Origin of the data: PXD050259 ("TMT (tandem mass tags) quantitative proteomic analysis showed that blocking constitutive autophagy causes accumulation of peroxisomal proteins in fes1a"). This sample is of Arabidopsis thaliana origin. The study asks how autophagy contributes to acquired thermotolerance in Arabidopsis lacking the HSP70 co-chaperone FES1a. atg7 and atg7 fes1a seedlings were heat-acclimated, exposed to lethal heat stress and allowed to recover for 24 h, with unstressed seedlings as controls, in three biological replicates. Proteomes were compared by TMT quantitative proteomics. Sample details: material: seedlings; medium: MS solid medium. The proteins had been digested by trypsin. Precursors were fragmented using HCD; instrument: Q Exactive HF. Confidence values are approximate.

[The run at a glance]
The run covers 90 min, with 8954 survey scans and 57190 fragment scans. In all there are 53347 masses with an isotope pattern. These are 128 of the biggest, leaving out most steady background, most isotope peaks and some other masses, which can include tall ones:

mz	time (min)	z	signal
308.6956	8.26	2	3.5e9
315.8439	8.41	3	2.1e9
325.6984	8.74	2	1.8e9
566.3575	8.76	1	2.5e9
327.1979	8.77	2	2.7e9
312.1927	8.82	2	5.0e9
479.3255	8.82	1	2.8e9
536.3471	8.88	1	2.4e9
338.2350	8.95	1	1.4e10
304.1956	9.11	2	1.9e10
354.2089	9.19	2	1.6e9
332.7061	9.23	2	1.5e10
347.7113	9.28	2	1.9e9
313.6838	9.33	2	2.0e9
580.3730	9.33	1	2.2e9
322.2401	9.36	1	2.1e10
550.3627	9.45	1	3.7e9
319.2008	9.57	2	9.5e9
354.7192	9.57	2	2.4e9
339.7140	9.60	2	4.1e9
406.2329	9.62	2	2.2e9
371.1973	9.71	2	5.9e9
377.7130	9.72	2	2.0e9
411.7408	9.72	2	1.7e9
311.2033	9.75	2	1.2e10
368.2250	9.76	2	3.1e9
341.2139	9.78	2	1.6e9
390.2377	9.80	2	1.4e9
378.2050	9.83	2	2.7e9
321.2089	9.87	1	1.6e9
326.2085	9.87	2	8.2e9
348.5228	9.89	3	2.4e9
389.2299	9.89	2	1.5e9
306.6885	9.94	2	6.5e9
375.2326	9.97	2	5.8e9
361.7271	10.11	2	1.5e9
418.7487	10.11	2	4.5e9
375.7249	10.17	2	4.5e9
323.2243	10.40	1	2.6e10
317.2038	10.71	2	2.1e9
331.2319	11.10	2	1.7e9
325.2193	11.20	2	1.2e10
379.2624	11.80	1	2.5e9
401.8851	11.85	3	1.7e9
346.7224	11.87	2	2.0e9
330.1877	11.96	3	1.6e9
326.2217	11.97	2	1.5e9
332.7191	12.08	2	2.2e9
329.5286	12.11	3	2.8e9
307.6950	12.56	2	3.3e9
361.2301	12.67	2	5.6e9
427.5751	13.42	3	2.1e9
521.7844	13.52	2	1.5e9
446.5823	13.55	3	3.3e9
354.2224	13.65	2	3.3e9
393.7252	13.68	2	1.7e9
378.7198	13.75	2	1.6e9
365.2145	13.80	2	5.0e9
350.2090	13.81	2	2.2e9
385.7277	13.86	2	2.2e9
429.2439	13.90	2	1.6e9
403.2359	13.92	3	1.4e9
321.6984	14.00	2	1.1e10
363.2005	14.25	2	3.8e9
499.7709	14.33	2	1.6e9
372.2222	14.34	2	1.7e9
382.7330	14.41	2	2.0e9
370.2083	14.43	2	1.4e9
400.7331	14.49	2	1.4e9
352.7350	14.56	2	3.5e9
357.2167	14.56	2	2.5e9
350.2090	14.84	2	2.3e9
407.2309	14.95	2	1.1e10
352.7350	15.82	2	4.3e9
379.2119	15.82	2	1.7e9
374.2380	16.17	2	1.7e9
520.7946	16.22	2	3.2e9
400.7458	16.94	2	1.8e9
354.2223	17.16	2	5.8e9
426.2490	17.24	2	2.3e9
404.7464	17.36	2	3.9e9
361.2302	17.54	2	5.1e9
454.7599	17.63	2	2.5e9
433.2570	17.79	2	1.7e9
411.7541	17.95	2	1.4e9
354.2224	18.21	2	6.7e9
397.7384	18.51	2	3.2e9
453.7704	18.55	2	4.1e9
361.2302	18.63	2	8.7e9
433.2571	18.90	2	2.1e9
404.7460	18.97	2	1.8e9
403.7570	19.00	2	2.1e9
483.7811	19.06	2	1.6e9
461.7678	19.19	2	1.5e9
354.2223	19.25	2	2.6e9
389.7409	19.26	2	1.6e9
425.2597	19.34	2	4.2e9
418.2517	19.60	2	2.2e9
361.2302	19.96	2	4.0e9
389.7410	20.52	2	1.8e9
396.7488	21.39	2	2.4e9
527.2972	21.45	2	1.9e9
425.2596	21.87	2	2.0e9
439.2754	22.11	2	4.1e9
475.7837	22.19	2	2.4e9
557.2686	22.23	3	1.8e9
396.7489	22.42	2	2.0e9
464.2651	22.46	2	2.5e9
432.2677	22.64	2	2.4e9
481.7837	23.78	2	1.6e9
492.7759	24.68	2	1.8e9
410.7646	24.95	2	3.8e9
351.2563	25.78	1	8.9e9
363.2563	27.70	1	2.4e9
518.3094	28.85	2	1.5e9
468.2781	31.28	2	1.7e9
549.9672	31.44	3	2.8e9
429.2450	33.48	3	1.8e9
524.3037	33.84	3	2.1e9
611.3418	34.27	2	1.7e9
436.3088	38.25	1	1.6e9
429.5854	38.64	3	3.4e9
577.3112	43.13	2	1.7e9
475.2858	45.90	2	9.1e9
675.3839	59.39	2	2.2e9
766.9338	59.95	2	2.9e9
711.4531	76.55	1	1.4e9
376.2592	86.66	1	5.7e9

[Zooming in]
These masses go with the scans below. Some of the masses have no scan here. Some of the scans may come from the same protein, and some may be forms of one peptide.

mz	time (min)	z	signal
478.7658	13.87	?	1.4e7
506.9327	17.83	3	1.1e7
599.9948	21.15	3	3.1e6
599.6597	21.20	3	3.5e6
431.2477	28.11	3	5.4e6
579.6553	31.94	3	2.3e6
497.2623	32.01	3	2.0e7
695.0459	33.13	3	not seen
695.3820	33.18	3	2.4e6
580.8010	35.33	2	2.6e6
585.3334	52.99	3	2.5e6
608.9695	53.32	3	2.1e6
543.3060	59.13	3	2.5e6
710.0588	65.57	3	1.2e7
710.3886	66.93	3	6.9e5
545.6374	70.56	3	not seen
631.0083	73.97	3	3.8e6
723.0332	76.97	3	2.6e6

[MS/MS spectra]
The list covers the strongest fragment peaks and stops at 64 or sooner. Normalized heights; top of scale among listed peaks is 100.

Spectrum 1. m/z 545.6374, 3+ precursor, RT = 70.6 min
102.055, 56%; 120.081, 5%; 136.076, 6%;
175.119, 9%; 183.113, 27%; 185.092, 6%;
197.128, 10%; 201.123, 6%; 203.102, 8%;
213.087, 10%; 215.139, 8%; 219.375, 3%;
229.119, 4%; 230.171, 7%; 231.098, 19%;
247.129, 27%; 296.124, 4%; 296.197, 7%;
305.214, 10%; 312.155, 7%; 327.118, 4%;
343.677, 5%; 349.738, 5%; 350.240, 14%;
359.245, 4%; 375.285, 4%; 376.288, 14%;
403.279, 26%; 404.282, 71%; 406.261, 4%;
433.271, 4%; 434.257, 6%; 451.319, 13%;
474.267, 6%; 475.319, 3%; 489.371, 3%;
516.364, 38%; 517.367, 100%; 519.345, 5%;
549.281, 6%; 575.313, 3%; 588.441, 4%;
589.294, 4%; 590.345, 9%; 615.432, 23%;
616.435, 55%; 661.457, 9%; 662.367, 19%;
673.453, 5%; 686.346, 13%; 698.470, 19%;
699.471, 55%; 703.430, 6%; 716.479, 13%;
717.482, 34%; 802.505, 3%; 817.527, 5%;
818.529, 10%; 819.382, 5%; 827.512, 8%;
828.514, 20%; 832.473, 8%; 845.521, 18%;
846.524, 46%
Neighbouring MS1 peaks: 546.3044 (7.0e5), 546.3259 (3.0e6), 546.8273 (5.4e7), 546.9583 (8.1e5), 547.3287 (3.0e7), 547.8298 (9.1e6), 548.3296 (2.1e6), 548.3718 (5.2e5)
Possible peptides:
  [+304.2071]-EVGLLDEASLER	0.90
Protein: Protein CROWDED NUCLEI 3 (CRWN3, Q9CA42)
Marked peaks: 175.119 y1 +R, 575.313 y5, 819.382 y7 +DE, 434.257 b1 +[+304.2071]-E, 590.345 b3 +VG, 703.430 b4 +L, 686.346 y6-H2O, 343.677 y6-H2O^2, 406.261 a1, 102.055 immonium E, 305.214 cleaved tag

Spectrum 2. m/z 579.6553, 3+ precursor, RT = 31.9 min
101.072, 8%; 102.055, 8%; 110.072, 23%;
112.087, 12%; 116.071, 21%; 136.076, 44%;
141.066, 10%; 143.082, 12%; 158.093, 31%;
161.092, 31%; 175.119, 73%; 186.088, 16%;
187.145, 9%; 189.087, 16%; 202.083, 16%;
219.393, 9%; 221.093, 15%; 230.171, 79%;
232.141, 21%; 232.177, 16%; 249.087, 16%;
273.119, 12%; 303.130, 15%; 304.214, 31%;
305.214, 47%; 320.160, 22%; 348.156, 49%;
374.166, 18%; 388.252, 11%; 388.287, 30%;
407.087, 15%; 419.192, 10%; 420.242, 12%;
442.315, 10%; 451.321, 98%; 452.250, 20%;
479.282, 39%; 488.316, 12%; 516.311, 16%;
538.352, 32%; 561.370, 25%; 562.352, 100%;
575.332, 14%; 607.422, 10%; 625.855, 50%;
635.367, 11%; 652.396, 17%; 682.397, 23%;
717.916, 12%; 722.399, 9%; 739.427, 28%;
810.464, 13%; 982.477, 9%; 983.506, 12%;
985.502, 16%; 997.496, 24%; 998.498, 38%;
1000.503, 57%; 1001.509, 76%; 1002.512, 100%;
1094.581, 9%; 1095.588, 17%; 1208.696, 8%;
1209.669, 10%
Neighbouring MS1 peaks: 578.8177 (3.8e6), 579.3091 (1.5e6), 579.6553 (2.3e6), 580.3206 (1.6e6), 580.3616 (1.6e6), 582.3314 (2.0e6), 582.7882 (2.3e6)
Possible peptides:
  TSNAITLNEADK[+304.2071]R	0.99
Protein: Protein CROWDED NUCLEI 3 (CRWN3, Q9CA42)
Marked peaks: 175.119 y1 +R, 607.422 y2 +K[+304.2071], 304.214 y2^2, 575.332 y7^2, 625.855 y8^2 +T, 682.397 y9^2 +I, 717.916 y10^2 +A, 189.087 b2 +TS, 303.130 b3 +N, 374.166 b4 +A, 158.093 y1-NH3, 997.496 b10-H2O, 161.092 a2, 273.119 internal SNA, 102.055 immonium E, 112.087 immonium R-NH3, 305.214 cleaved tag

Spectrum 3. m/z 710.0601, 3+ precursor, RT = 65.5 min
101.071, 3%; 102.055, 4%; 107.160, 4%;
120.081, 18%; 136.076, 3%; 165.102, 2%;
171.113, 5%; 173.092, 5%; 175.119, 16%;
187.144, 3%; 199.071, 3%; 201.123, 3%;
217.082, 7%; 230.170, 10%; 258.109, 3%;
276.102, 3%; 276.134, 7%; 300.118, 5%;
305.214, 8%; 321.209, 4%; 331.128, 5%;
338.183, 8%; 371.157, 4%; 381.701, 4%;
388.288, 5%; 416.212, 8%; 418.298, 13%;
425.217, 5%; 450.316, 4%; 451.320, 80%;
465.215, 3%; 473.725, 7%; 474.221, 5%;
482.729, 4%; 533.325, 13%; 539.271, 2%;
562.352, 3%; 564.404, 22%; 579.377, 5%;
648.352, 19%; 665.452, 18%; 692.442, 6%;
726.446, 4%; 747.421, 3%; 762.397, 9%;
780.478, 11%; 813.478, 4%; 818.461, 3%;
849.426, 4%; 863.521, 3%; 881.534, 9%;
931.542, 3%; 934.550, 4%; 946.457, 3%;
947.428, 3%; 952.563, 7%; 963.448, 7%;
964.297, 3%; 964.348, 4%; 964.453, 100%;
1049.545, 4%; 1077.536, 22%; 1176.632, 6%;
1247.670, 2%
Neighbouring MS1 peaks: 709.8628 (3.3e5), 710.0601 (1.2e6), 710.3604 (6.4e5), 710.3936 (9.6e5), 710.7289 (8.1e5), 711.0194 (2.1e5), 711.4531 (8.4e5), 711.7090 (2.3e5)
Possible peptides:
  [+304.2071]-LDDNSDIVATDTIK[+304.2071]	0.99
Protein: Uricase (At2g26230, O04420)
Marked peaks: 451.320 y1 +K[+304.2071], 564.404 y2 +I, 665.452 y3 +T, 780.478 y4 +D, 881.534 y5 +T, 952.563 y6 +A, 418.298 b1 +[+304.2071]-L, 533.325 b2 +D, 648.352 b3 +D, 762.397 b4 +N, 849.426 b5 +S, 964.453 b6 +D, 1077.536 b7 +I, 863.521 y5-H2O, 934.550 y6-H2O, 947.428 b6-NH3, 1049.545 a7, 171.113 internal VA, 173.092 internal AT, 199.071 internal TD-H2O, 217.082 internal TD, 305.214 cleaved tag

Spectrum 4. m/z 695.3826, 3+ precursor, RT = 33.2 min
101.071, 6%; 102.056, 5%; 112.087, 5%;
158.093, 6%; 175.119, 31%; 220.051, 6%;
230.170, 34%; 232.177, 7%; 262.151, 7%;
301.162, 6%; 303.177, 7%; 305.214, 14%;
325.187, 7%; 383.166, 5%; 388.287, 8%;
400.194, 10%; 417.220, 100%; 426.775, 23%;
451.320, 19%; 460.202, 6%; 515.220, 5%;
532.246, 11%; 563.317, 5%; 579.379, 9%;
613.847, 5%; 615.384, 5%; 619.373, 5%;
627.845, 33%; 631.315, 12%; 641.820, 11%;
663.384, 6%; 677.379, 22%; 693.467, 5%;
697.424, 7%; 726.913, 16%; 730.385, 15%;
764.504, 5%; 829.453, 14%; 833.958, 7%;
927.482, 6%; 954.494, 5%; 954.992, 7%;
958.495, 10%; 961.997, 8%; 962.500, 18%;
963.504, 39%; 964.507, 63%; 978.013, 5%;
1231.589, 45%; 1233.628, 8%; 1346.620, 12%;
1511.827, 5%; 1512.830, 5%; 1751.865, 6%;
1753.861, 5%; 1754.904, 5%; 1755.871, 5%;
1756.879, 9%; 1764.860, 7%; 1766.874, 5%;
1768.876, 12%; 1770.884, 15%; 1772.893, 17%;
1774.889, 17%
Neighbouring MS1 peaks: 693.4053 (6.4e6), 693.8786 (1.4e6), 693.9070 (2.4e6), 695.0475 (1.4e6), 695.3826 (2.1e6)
Possible peptides:
  [+304.2071]-K[+304.2071]DGSEEVVVDNQR picked at isotope +1	0.99
Protein: Uncharacterized protein (At1g36320, A0A654EH73)
Marked peaks: 175.119 y1 +R, 303.177 y2 +Q, 417.220 y3 +N, 532.246 y4 +D, 631.315 y5 +V, 730.385 y6 +V, 829.453 y7 +V, 958.495 y8 +E, 1231.589 y11 +GSE, 1346.620 y12 +D, 426.775 b2^2 +[+304.2071]-K[+304.2071]D, 563.317 b5^2 +GSE, 627.845 b6^2 +E, 677.379 b7^2 +V, 726.913 b8^2 +V, 833.958 b10^2 +VD, 158.093 y1-NH3, 400.194 y3-NH3, 515.220 y4-NH3, 101.071 immonium Q, 102.056 immonium E, 112.087 immonium R-NH3, 305.214 cleaved tag

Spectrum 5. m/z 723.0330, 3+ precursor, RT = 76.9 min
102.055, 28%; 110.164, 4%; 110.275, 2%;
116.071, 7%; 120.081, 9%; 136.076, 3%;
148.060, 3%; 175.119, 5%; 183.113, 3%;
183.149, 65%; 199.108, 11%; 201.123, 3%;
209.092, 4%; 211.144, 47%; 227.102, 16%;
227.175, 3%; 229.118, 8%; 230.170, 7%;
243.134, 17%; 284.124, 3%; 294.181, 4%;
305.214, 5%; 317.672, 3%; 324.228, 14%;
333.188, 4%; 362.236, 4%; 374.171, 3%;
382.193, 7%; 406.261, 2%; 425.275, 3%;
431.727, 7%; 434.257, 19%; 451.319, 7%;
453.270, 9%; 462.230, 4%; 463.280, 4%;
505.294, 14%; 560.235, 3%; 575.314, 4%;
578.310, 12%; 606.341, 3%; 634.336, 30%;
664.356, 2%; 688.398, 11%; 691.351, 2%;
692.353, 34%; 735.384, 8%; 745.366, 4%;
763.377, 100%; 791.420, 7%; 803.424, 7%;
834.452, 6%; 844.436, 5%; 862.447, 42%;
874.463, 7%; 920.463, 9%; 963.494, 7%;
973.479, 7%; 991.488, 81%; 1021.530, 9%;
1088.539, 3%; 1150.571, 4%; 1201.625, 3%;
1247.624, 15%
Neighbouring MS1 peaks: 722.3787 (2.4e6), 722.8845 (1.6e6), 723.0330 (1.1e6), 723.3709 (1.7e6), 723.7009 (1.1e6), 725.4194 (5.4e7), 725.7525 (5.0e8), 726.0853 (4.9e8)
Possible peptides:
  [+304.2071]-GTDNVEPEFADLLEASR	0.99
Protein: Sugar transport protein 13 (STP13, Q94AZ2)
Marked peaks: 175.119 y1 +R, 333.188 y3 +AS, 462.230 y4 +E, 575.314 y5 +L, 688.398 y6 +L, 803.424 y7 +D, 874.463 y8 +A, 1021.530 y9 +F, 1150.571 y10 +E, 1247.624 y11 +P, 362.236 b1 +[+304.2071]-G, 463.280 b2 +T, 578.310 b3 +D, 692.353 b4 +N, 791.420 b5 +V, 920.463 b6 +E, 664.356 a4, 102.055 immonium E, 120.081 immonium F, 305.214 cleaved tag

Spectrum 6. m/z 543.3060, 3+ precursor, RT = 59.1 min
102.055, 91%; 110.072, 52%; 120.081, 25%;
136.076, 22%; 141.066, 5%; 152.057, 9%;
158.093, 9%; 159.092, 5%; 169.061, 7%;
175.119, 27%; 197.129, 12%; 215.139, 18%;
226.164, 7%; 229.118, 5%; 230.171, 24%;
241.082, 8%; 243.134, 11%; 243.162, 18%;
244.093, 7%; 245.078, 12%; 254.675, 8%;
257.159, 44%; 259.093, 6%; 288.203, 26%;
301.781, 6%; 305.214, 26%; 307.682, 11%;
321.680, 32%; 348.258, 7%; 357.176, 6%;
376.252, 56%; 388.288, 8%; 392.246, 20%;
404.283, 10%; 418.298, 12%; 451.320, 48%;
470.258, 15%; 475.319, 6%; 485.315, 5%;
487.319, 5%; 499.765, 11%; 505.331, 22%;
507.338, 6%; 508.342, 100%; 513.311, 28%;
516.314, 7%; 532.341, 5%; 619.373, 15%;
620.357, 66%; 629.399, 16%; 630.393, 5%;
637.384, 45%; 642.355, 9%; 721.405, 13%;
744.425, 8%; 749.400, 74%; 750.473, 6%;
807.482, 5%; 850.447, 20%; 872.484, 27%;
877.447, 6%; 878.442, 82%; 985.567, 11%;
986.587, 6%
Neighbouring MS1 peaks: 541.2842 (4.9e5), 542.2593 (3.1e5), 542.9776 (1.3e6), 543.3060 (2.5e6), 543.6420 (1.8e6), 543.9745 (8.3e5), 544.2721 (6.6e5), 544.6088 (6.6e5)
Possible peptides:
  [+304.2071]-SLDEELEGK[+304.2071]	0.99
Protein: Protein CROWDED NUCLEI 3 (CRWN3, Q9CA42)
Marked peaks: 451.320 y1 +K[+304.2071], 226.164 y1^2, 508.342 y2 +G, 254.675 y2^2, 637.384 y3 +E, 750.473 y4 +L, 392.246 b1 +[+304.2071]-S, 505.331 b2 +L, 620.357 b3 +D, 749.400 b4 +E, 878.442 b5 +E, 619.373 y3-H2O, 487.319 b2-H2O, 721.405 a4, 850.447 a5, 102.055 immonium E, 305.214 cleaved tag

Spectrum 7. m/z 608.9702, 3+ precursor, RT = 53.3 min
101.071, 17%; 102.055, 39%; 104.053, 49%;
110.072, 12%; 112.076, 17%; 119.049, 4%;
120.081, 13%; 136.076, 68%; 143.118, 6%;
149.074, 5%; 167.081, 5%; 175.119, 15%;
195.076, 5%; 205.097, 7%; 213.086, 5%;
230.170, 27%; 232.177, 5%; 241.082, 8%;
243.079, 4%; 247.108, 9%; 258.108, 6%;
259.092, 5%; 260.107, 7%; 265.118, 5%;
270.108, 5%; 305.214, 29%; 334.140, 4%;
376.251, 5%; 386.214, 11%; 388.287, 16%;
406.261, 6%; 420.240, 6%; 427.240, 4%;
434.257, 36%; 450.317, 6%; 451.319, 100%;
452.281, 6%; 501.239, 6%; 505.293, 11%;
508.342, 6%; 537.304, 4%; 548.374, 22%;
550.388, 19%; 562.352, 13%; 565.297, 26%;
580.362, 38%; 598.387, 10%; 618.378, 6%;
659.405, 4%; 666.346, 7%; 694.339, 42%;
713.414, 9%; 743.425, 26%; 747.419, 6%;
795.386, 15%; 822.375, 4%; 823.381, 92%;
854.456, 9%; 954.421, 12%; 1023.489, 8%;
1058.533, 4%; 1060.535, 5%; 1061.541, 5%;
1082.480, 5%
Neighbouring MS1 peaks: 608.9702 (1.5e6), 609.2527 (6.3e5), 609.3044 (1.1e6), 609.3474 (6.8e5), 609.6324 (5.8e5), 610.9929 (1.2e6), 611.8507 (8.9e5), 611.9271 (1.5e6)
Possible peptides:
  [+304.2071]-EMEEMQYEK[+304.2071]	0.99
Protein: Protein CROWDED NUCLEI 3 (CRWN3, Q9CA42)
Marked peaks: 451.319 y1 +K[+304.2071], 580.362 y2 +E, 743.425 y3 +Y, 434.257 b1 +[+304.2071]-E, 565.297 b2 +M, 694.339 b3 +E, 823.381 b4 +E, 954.421 b5 +M, 1082.480 b6 +Q, 562.352 y2-H2O, 854.456 y4-NH3, 427.240 y4-H2O^2, 406.261 a1, 537.304 a2, 666.346 a3, 795.386 a4, 241.082 internal EE-H2O, 259.092 internal EE, 260.107 internal MQ, 101.071 immonium Q, 102.055 immonium E, 104.053 immonium M, 136.076 immonium Y, 305.214 cleaved tag

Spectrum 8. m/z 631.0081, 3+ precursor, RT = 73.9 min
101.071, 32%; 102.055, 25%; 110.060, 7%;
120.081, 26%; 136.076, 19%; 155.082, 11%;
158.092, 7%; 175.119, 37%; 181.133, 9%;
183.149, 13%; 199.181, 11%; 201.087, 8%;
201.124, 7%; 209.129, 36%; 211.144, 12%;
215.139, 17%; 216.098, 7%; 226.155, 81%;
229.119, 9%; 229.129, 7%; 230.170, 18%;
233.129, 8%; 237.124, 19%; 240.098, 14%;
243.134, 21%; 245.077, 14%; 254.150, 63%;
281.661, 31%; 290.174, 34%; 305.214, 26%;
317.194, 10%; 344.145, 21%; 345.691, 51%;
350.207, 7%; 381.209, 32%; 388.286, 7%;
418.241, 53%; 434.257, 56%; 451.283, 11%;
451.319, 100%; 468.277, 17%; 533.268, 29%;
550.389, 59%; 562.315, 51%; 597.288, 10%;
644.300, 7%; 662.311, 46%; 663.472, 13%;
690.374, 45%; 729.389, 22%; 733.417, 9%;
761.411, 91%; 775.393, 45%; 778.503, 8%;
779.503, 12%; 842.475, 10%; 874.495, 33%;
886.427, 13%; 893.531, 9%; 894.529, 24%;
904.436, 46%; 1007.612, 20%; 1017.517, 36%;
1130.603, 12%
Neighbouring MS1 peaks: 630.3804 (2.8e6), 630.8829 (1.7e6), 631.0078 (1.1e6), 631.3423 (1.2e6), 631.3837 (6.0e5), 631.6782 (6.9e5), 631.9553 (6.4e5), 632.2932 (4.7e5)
Possible peptides:
  [+304.2071]-EQQALLELEDTAAR	0.99
Protein: hypothetical protein (At1g75460, A0A178W5M9)
Marked peaks: 175.119 y1 +R, 317.194 y3 +AA, 418.241 y4 +T, 533.268 y5 +D, 662.311 y6 +E, 775.393 y7 +L, 904.436 y8 +E, 1017.517 y9 +L, 1130.603 y10 +L, 729.389 y13^2 +QQA, 434.257 b1 +[+304.2071]-E, 562.315 b2 +Q, 690.374 b3 +Q, 761.411 b4 +A, 874.495 b5 +L, 158.092 y1-NH3, 229.129 y2-NH3, 644.300 y6-H2O, 886.427 y8-H2O, 733.417 a4, 101.071 immonium Q, 102.055 immonium E, 305.214 cleaved tag

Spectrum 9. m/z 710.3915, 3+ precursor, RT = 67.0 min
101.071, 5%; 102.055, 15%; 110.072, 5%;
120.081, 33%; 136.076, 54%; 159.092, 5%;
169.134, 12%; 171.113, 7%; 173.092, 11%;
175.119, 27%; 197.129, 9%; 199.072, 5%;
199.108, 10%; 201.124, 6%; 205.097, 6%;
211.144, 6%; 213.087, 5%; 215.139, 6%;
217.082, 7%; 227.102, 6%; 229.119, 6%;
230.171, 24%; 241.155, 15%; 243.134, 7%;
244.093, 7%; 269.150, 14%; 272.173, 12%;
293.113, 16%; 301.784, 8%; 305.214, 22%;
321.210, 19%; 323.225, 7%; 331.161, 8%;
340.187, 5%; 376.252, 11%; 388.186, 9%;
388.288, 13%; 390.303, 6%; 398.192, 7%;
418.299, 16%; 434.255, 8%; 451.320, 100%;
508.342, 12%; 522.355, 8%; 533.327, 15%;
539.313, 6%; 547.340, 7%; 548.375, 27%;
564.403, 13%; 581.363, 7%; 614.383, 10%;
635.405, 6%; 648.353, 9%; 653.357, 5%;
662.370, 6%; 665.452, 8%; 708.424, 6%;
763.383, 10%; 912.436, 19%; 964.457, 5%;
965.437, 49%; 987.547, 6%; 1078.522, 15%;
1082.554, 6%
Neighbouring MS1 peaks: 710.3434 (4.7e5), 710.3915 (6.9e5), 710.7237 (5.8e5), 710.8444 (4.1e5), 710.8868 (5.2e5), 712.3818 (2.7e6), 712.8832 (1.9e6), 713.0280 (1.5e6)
Relative to scan 3, the neutral mass is about 0.99 Da heavier. Recurring here: that scan's b1, b2, b3, y1, y2 and y3. Moved by the same mass: that scan's b4 to 763.383, b6 to 965.437, b7 to 1078.522.
Possible peptides:
  [+304.2071]-LDDN[+0.9840]SDIVATDTIK[+304.2071]	0.98
Protein: Uricase (At2g26230, O04420)
Marked peaks: 451.320 y1 +K[+304.2071], 564.403 y2 +I, 665.452 y3 +T, 418.299 b1 +[+304.2071]-L, 533.327 b2 +D, 648.353 b3 +D, 763.383 b4 +N[+0.9840], 965.437 b6 +SD, 1078.522 b7 +I, 390.303 a1, 305.214 cleaved tag

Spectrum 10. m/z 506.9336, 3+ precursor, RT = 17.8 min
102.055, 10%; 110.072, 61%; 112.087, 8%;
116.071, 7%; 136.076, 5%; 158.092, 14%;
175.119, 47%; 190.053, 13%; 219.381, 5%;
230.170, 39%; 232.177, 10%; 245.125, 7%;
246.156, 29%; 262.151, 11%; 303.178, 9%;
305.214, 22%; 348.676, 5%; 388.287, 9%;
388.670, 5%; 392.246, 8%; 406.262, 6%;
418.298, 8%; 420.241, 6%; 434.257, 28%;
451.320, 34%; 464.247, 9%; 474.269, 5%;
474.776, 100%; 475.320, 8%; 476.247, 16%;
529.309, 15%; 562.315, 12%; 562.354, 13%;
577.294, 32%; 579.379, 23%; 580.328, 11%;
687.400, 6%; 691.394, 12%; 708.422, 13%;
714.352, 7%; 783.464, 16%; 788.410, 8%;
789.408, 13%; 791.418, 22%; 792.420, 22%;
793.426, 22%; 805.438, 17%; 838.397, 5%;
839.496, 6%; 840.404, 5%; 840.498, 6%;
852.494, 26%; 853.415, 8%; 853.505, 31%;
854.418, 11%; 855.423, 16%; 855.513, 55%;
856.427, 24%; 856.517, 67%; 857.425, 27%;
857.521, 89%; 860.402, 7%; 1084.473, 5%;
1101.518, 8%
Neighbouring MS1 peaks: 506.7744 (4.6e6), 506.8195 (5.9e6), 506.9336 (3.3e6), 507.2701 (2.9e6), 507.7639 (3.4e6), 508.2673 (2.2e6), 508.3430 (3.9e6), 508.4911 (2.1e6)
Possible peptides:
  [+304.2071]-LGSENHTTEAR	0.99
Protein: Uricase (At2g26230, O04420)
Marked peaks: 175.119 y1 +R, 246.156 y2 +A, 476.247 y4 +TE, 577.294 y5 +T, 714.352 y6 +H, 418.298 b1 +[+304.2071]-L, 475.320 b2 +G, 562.354 b3 +S, 691.394 b4 +E, 805.438 b5 +N, 158.092 y1-NH3, 348.676 y6-H2O^2, 1084.473 y10-NH3, 788.410 b5-NH3, 102.055 immonium E, 110.072 immonium H, 112.087 immonium R-NH3, 305.214 cleaved tag

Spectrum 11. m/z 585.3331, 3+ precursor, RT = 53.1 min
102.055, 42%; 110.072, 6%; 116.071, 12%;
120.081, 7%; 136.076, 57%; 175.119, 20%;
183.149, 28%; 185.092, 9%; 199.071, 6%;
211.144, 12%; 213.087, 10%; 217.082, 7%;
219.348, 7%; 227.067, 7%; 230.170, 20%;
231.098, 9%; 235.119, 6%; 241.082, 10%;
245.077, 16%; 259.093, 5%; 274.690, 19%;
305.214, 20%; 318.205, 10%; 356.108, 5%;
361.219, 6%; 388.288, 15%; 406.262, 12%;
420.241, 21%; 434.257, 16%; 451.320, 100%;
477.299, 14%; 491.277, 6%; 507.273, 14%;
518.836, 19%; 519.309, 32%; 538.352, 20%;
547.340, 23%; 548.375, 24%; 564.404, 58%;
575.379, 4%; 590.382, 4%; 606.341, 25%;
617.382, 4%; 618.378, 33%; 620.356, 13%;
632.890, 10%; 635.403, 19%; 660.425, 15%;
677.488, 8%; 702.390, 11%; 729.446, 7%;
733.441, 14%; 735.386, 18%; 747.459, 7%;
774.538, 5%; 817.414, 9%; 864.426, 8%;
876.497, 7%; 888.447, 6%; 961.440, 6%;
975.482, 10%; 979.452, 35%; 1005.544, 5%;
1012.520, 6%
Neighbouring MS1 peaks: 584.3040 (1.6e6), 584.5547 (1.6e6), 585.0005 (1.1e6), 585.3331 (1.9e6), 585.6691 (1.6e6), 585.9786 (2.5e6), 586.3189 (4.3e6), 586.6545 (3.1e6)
Possible peptides:
  [+304.2071]-ELLSEENPSK[+304.2071]	0.99
Protein: 1-aminocyclopropane-1-carboxylate oxidase homolog 6 (At1g04350, P93824)
Marked peaks: 451.320 y1 +K[+304.2071], 538.352 y2 +S, 635.403 y3 +P, 318.205 y3^2, 434.257 b1 +[+304.2071]-E, 547.340 b2 +L, 660.425 b3 +L, 747.459 b4 +S, 876.497 b5 +E, 1005.544 b6 +E, 618.378 y3-NH3, 729.446 b4-H2O, 406.262 a1, 102.055 immonium E, 305.214 cleaved tag
Probable co-eluting peptide: [+304.2071]-DVVYSADNNLSVR (3+, m/z 585.98): 175.119 y1, 361.219 y3, 519.309 b2, 702.390 y6, 817.414 y7, 888.447 y8, 975.482 y9

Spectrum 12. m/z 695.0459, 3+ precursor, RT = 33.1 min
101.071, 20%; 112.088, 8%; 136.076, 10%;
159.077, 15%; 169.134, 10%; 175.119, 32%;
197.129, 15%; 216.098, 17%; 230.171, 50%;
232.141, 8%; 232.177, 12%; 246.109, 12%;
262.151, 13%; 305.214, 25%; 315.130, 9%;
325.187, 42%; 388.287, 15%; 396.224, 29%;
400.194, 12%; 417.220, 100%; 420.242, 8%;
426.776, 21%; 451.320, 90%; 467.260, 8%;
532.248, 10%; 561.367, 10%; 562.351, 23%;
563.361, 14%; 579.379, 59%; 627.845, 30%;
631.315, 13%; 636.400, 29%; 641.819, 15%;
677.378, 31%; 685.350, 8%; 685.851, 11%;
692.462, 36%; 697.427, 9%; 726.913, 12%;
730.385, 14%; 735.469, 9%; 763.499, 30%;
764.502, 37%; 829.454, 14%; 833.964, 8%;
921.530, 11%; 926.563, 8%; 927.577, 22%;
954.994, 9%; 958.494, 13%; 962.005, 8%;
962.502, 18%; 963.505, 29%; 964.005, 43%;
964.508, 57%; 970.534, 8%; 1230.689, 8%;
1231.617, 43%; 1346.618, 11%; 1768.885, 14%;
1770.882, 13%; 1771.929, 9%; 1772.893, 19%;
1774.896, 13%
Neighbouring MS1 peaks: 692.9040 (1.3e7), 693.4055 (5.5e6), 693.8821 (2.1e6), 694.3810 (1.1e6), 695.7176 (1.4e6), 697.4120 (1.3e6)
Possible peptides:
  [+304.2071]-K[+304.2071]DGSEEVVVDNQR	0.99
Protein: Uncharacterized protein (At1g36320, A0A654EH73)
Marked peaks: 175.119 y1 +R, 417.220 y3 +NQ, 532.248 y4 +D, 631.315 y5 +V, 730.385 y6 +V, 829.454 y7 +V, 958.494 y8 +E, 1346.618 y12, 426.776 b2^2 +[+304.2071]-K[+304.2071]D, 627.845 b6^2, 677.378 b7^2 +V, 726.913 b8^2 +V, 833.964 b10^2 +VD, 400.194 y3-NH3, 101.071 immonium Q, 112.088 immonium R-NH3, 305.214 cleaved tag

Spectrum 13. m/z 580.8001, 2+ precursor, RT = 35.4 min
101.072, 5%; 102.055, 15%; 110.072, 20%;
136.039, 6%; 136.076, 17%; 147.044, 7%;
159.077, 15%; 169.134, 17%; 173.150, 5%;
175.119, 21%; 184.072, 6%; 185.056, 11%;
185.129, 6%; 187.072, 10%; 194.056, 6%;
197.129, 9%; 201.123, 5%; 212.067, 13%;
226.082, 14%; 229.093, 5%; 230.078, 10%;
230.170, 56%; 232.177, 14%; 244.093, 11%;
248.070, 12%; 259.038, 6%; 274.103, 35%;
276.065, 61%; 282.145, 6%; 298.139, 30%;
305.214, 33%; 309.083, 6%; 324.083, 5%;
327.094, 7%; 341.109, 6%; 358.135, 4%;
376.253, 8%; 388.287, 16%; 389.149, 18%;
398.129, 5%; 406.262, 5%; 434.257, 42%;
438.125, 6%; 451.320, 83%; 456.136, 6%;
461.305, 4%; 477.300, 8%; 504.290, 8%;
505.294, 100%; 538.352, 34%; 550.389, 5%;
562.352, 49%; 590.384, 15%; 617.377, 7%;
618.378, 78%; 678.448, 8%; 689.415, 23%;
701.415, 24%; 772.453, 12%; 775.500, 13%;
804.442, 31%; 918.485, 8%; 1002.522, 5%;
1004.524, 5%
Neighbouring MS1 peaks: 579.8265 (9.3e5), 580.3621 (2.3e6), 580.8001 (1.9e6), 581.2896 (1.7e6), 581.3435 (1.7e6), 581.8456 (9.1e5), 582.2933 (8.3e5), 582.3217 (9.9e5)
Possible peptides:
  DC[+57.0215]LAYSK[+304.2071]	0.98
Protein: Putative NADPH dependent mannose 6-phosphate reductase (Q8LBG6)
Marked peaks: 451.320 y1 +K[+304.2071], 538.352 y2 +S, 701.415 y3 +Y, 772.453 y4 +A, 276.065 b2 +DC[+57.0215], 389.149 b3 +L, 248.070 a2, 136.076 immonium Y, 305.214 cleaved tag

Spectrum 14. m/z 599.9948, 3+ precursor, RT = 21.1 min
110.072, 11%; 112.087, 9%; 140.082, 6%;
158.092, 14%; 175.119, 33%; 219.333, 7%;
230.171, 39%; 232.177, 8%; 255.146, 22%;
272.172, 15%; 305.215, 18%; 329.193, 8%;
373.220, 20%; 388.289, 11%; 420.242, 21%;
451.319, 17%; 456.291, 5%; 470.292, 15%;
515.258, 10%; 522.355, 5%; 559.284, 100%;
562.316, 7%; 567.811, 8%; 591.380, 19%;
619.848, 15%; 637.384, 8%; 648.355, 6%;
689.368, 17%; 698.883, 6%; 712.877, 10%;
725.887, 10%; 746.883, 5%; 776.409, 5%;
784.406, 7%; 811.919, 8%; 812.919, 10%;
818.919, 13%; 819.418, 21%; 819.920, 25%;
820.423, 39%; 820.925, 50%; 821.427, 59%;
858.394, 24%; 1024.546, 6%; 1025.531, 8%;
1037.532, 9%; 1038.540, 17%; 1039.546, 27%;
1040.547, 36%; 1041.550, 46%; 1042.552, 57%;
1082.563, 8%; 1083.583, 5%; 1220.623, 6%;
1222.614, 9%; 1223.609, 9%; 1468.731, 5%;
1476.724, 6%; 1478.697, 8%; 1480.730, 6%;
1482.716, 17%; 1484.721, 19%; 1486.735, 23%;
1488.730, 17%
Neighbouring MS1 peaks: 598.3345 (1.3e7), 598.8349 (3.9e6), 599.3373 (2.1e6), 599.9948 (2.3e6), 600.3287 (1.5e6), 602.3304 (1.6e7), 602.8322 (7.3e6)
Possible peptides:
  [+304.2071]-DSK[+304.2071]PSDGETPR picked at isotope +1	0.99
Protein: Protein CROWDED NUCLEI 3 (CRWN3, Q9CA42)
Marked peaks: 175.119 y1 +R, 272.172 y2 +P, 373.220 y3 +T, 559.284 y5 +GE, 858.394 y8 +PSD, 689.368 y10^2 +SK[+304.2071], 420.242 b1 +[+304.2071]-D, 470.292 b3^2 +SK[+304.2071], 619.848 b6^2 +PSD, 648.355 b7^2 +G, 712.877 b8^2 +E, 158.092 y1-NH3, 255.146 y2-NH3, 112.087 immonium R-NH3, 305.215 cleaved tag

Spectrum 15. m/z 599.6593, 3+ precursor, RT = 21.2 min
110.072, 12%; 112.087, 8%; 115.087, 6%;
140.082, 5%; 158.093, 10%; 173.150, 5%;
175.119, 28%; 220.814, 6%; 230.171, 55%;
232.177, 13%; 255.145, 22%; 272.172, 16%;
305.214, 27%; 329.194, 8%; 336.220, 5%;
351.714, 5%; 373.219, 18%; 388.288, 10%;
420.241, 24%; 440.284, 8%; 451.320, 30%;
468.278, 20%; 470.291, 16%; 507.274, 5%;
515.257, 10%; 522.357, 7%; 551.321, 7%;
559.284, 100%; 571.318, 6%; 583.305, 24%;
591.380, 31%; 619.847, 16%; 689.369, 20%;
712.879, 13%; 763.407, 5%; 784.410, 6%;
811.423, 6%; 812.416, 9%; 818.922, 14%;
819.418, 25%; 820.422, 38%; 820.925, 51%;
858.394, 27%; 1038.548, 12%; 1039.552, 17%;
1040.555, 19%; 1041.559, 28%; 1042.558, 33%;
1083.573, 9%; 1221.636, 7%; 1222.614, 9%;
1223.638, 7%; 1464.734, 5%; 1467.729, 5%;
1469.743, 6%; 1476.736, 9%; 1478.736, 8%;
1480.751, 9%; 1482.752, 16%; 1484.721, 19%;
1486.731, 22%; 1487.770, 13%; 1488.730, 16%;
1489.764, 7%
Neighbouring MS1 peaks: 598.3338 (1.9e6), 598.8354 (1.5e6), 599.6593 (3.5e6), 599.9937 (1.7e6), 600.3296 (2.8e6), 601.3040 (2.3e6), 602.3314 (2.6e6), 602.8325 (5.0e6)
Possible peptides:
  [+304.2071]-DSK[+304.2071]PSDGETPR	0.99
Protein: Protein CROWDED NUCLEI 3 (CRWN3, Q9CA42)
Marked peaks: 175.119 y1 +R, 272.172 y2 +P, 373.219 y3 +T, 559.284 y5 +GE, 858.394 y8 +PSD, 689.369 y10^2 +SK[+304.2071], 420.241 b1 +[+304.2071]-D, 507.274 b2 +S, 470.291 b3^2 +K[+304.2071], 619.847 b6^2 +PSD, 712.879 b8^2 +GE, 763.407 b9^2 +T, 158.093 y1-NH3, 255.145 y2-NH3, 112.087 immonium R-NH3, 305.214 cleaved tag

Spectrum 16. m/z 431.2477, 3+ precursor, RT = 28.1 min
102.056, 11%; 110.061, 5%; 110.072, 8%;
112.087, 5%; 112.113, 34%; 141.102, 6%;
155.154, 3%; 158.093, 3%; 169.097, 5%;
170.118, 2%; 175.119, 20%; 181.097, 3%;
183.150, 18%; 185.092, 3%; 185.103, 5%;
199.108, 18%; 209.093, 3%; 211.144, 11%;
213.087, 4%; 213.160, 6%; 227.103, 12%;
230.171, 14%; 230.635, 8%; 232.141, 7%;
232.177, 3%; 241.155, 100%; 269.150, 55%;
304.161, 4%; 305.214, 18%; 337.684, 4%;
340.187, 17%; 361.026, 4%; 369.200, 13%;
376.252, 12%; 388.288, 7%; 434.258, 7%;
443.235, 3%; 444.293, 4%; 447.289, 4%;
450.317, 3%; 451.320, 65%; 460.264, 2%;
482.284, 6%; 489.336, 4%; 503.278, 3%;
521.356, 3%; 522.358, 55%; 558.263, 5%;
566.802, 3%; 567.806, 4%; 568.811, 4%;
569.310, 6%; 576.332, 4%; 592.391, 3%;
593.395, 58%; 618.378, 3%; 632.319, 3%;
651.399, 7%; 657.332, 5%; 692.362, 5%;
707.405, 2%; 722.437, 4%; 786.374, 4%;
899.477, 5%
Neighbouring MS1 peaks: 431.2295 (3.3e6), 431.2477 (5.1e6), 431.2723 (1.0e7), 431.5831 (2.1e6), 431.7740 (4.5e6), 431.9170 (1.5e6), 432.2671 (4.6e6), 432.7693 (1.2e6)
Possible peptides:
  [+304.2071]-ALEVDRER	0.90
Protein: Protein CROWDED NUCLEI 3 (CRWN3, Q9CA42)
Marked peaks: 175.119 y1 +R, 304.161 y2 +E, 460.264 y3 +R, 230.635 y3^2, 337.684 y5^2 +VD, 376.252 b1 +[+304.2071]-A, 489.336 b2 +L, 618.378 b3 +E, 158.093 y1-NH3, 443.235 y3-NH3, 558.263 y4-NH3, 657.332 y5-NH3, 786.374 y6-NH3, 102.056 immonium E, 112.087 immonium R-NH3, 305.214 cleaved tag

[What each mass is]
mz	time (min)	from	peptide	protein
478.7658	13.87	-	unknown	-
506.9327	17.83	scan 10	[+304.2071]-LGSENHTTEAR	At2g26230
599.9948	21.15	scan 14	[+304.2071]-DSK[+304.2071]PSDGETPR picked at isotope +1	CRWN3
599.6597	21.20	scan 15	[+304.2071]-DSK[+304.2071]PSDGETPR	CRWN3
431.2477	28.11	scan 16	[+304.2071]-ALEVDRER	CRWN3
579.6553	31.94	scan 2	TSNAITLNEADK[+304.2071]R	CRWN3
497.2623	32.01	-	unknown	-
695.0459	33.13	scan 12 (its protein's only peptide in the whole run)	[+304.2071]-K[+304.2071]DGSEEVVVDNQR	Uncharacterized protein (A0A654EH73) (rests on one peptide)
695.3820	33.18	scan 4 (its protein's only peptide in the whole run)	[+304.2071]-K[+304.2071]DGSEEVVVDNQR picked at isotope +1	Uncharacterized protein (A0A654EH73) (rests on one peptide)
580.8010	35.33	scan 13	DC[+57.0215]LAYSK[+304.2071]	Putative NADPH dependent mannose 6-phosphate reductase (Q8LBG6)
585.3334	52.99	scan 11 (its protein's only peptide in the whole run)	[+304.2071]-ELLSEENPSK[+304.2071]	At1g04350 (rests on one peptide)
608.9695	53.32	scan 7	[+304.2071]-EMEEMQYEK[+304.2071]	CRWN3
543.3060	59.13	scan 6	[+304.2071]-SLDEELEGK[+304.2071]	CRWN3
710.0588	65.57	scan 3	[+304.2071]-LDDNSDIVATDTIK[+304.2071]	At2g26230
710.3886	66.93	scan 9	[+304.2071]-LDDN[+0.9840]SDIVATDTIK[+304.2071]	At2g26230
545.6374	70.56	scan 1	[+304.2071]-EVGLLDEASLER	CRWN3
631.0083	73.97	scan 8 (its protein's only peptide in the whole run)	[+304.2071]-EQQALLELEDTAAR	hypothetical protein (A0A178W5M9) (rests on one peptide)
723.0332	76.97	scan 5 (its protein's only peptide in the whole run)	[+304.2071]-GTDNVEPEFADLLEASR	STP13 (rests on one peptide)

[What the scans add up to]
- Scans 1, 2, 6, 7, 14, 15 and 16: 6 peptides of Protein CROWDED NUCLEI 3 (CRWN3, Q9CA42). These scans cover residues 46-57, 114-126, 180-187, 377-385, 653-661 and 880-890 of its 1085 residues.
- Scans 3, 9 and 10: 2 peptides of Uricase (At2g26230, O04420). These scans cover residues 54-67 and 129-139 of its 309 residues.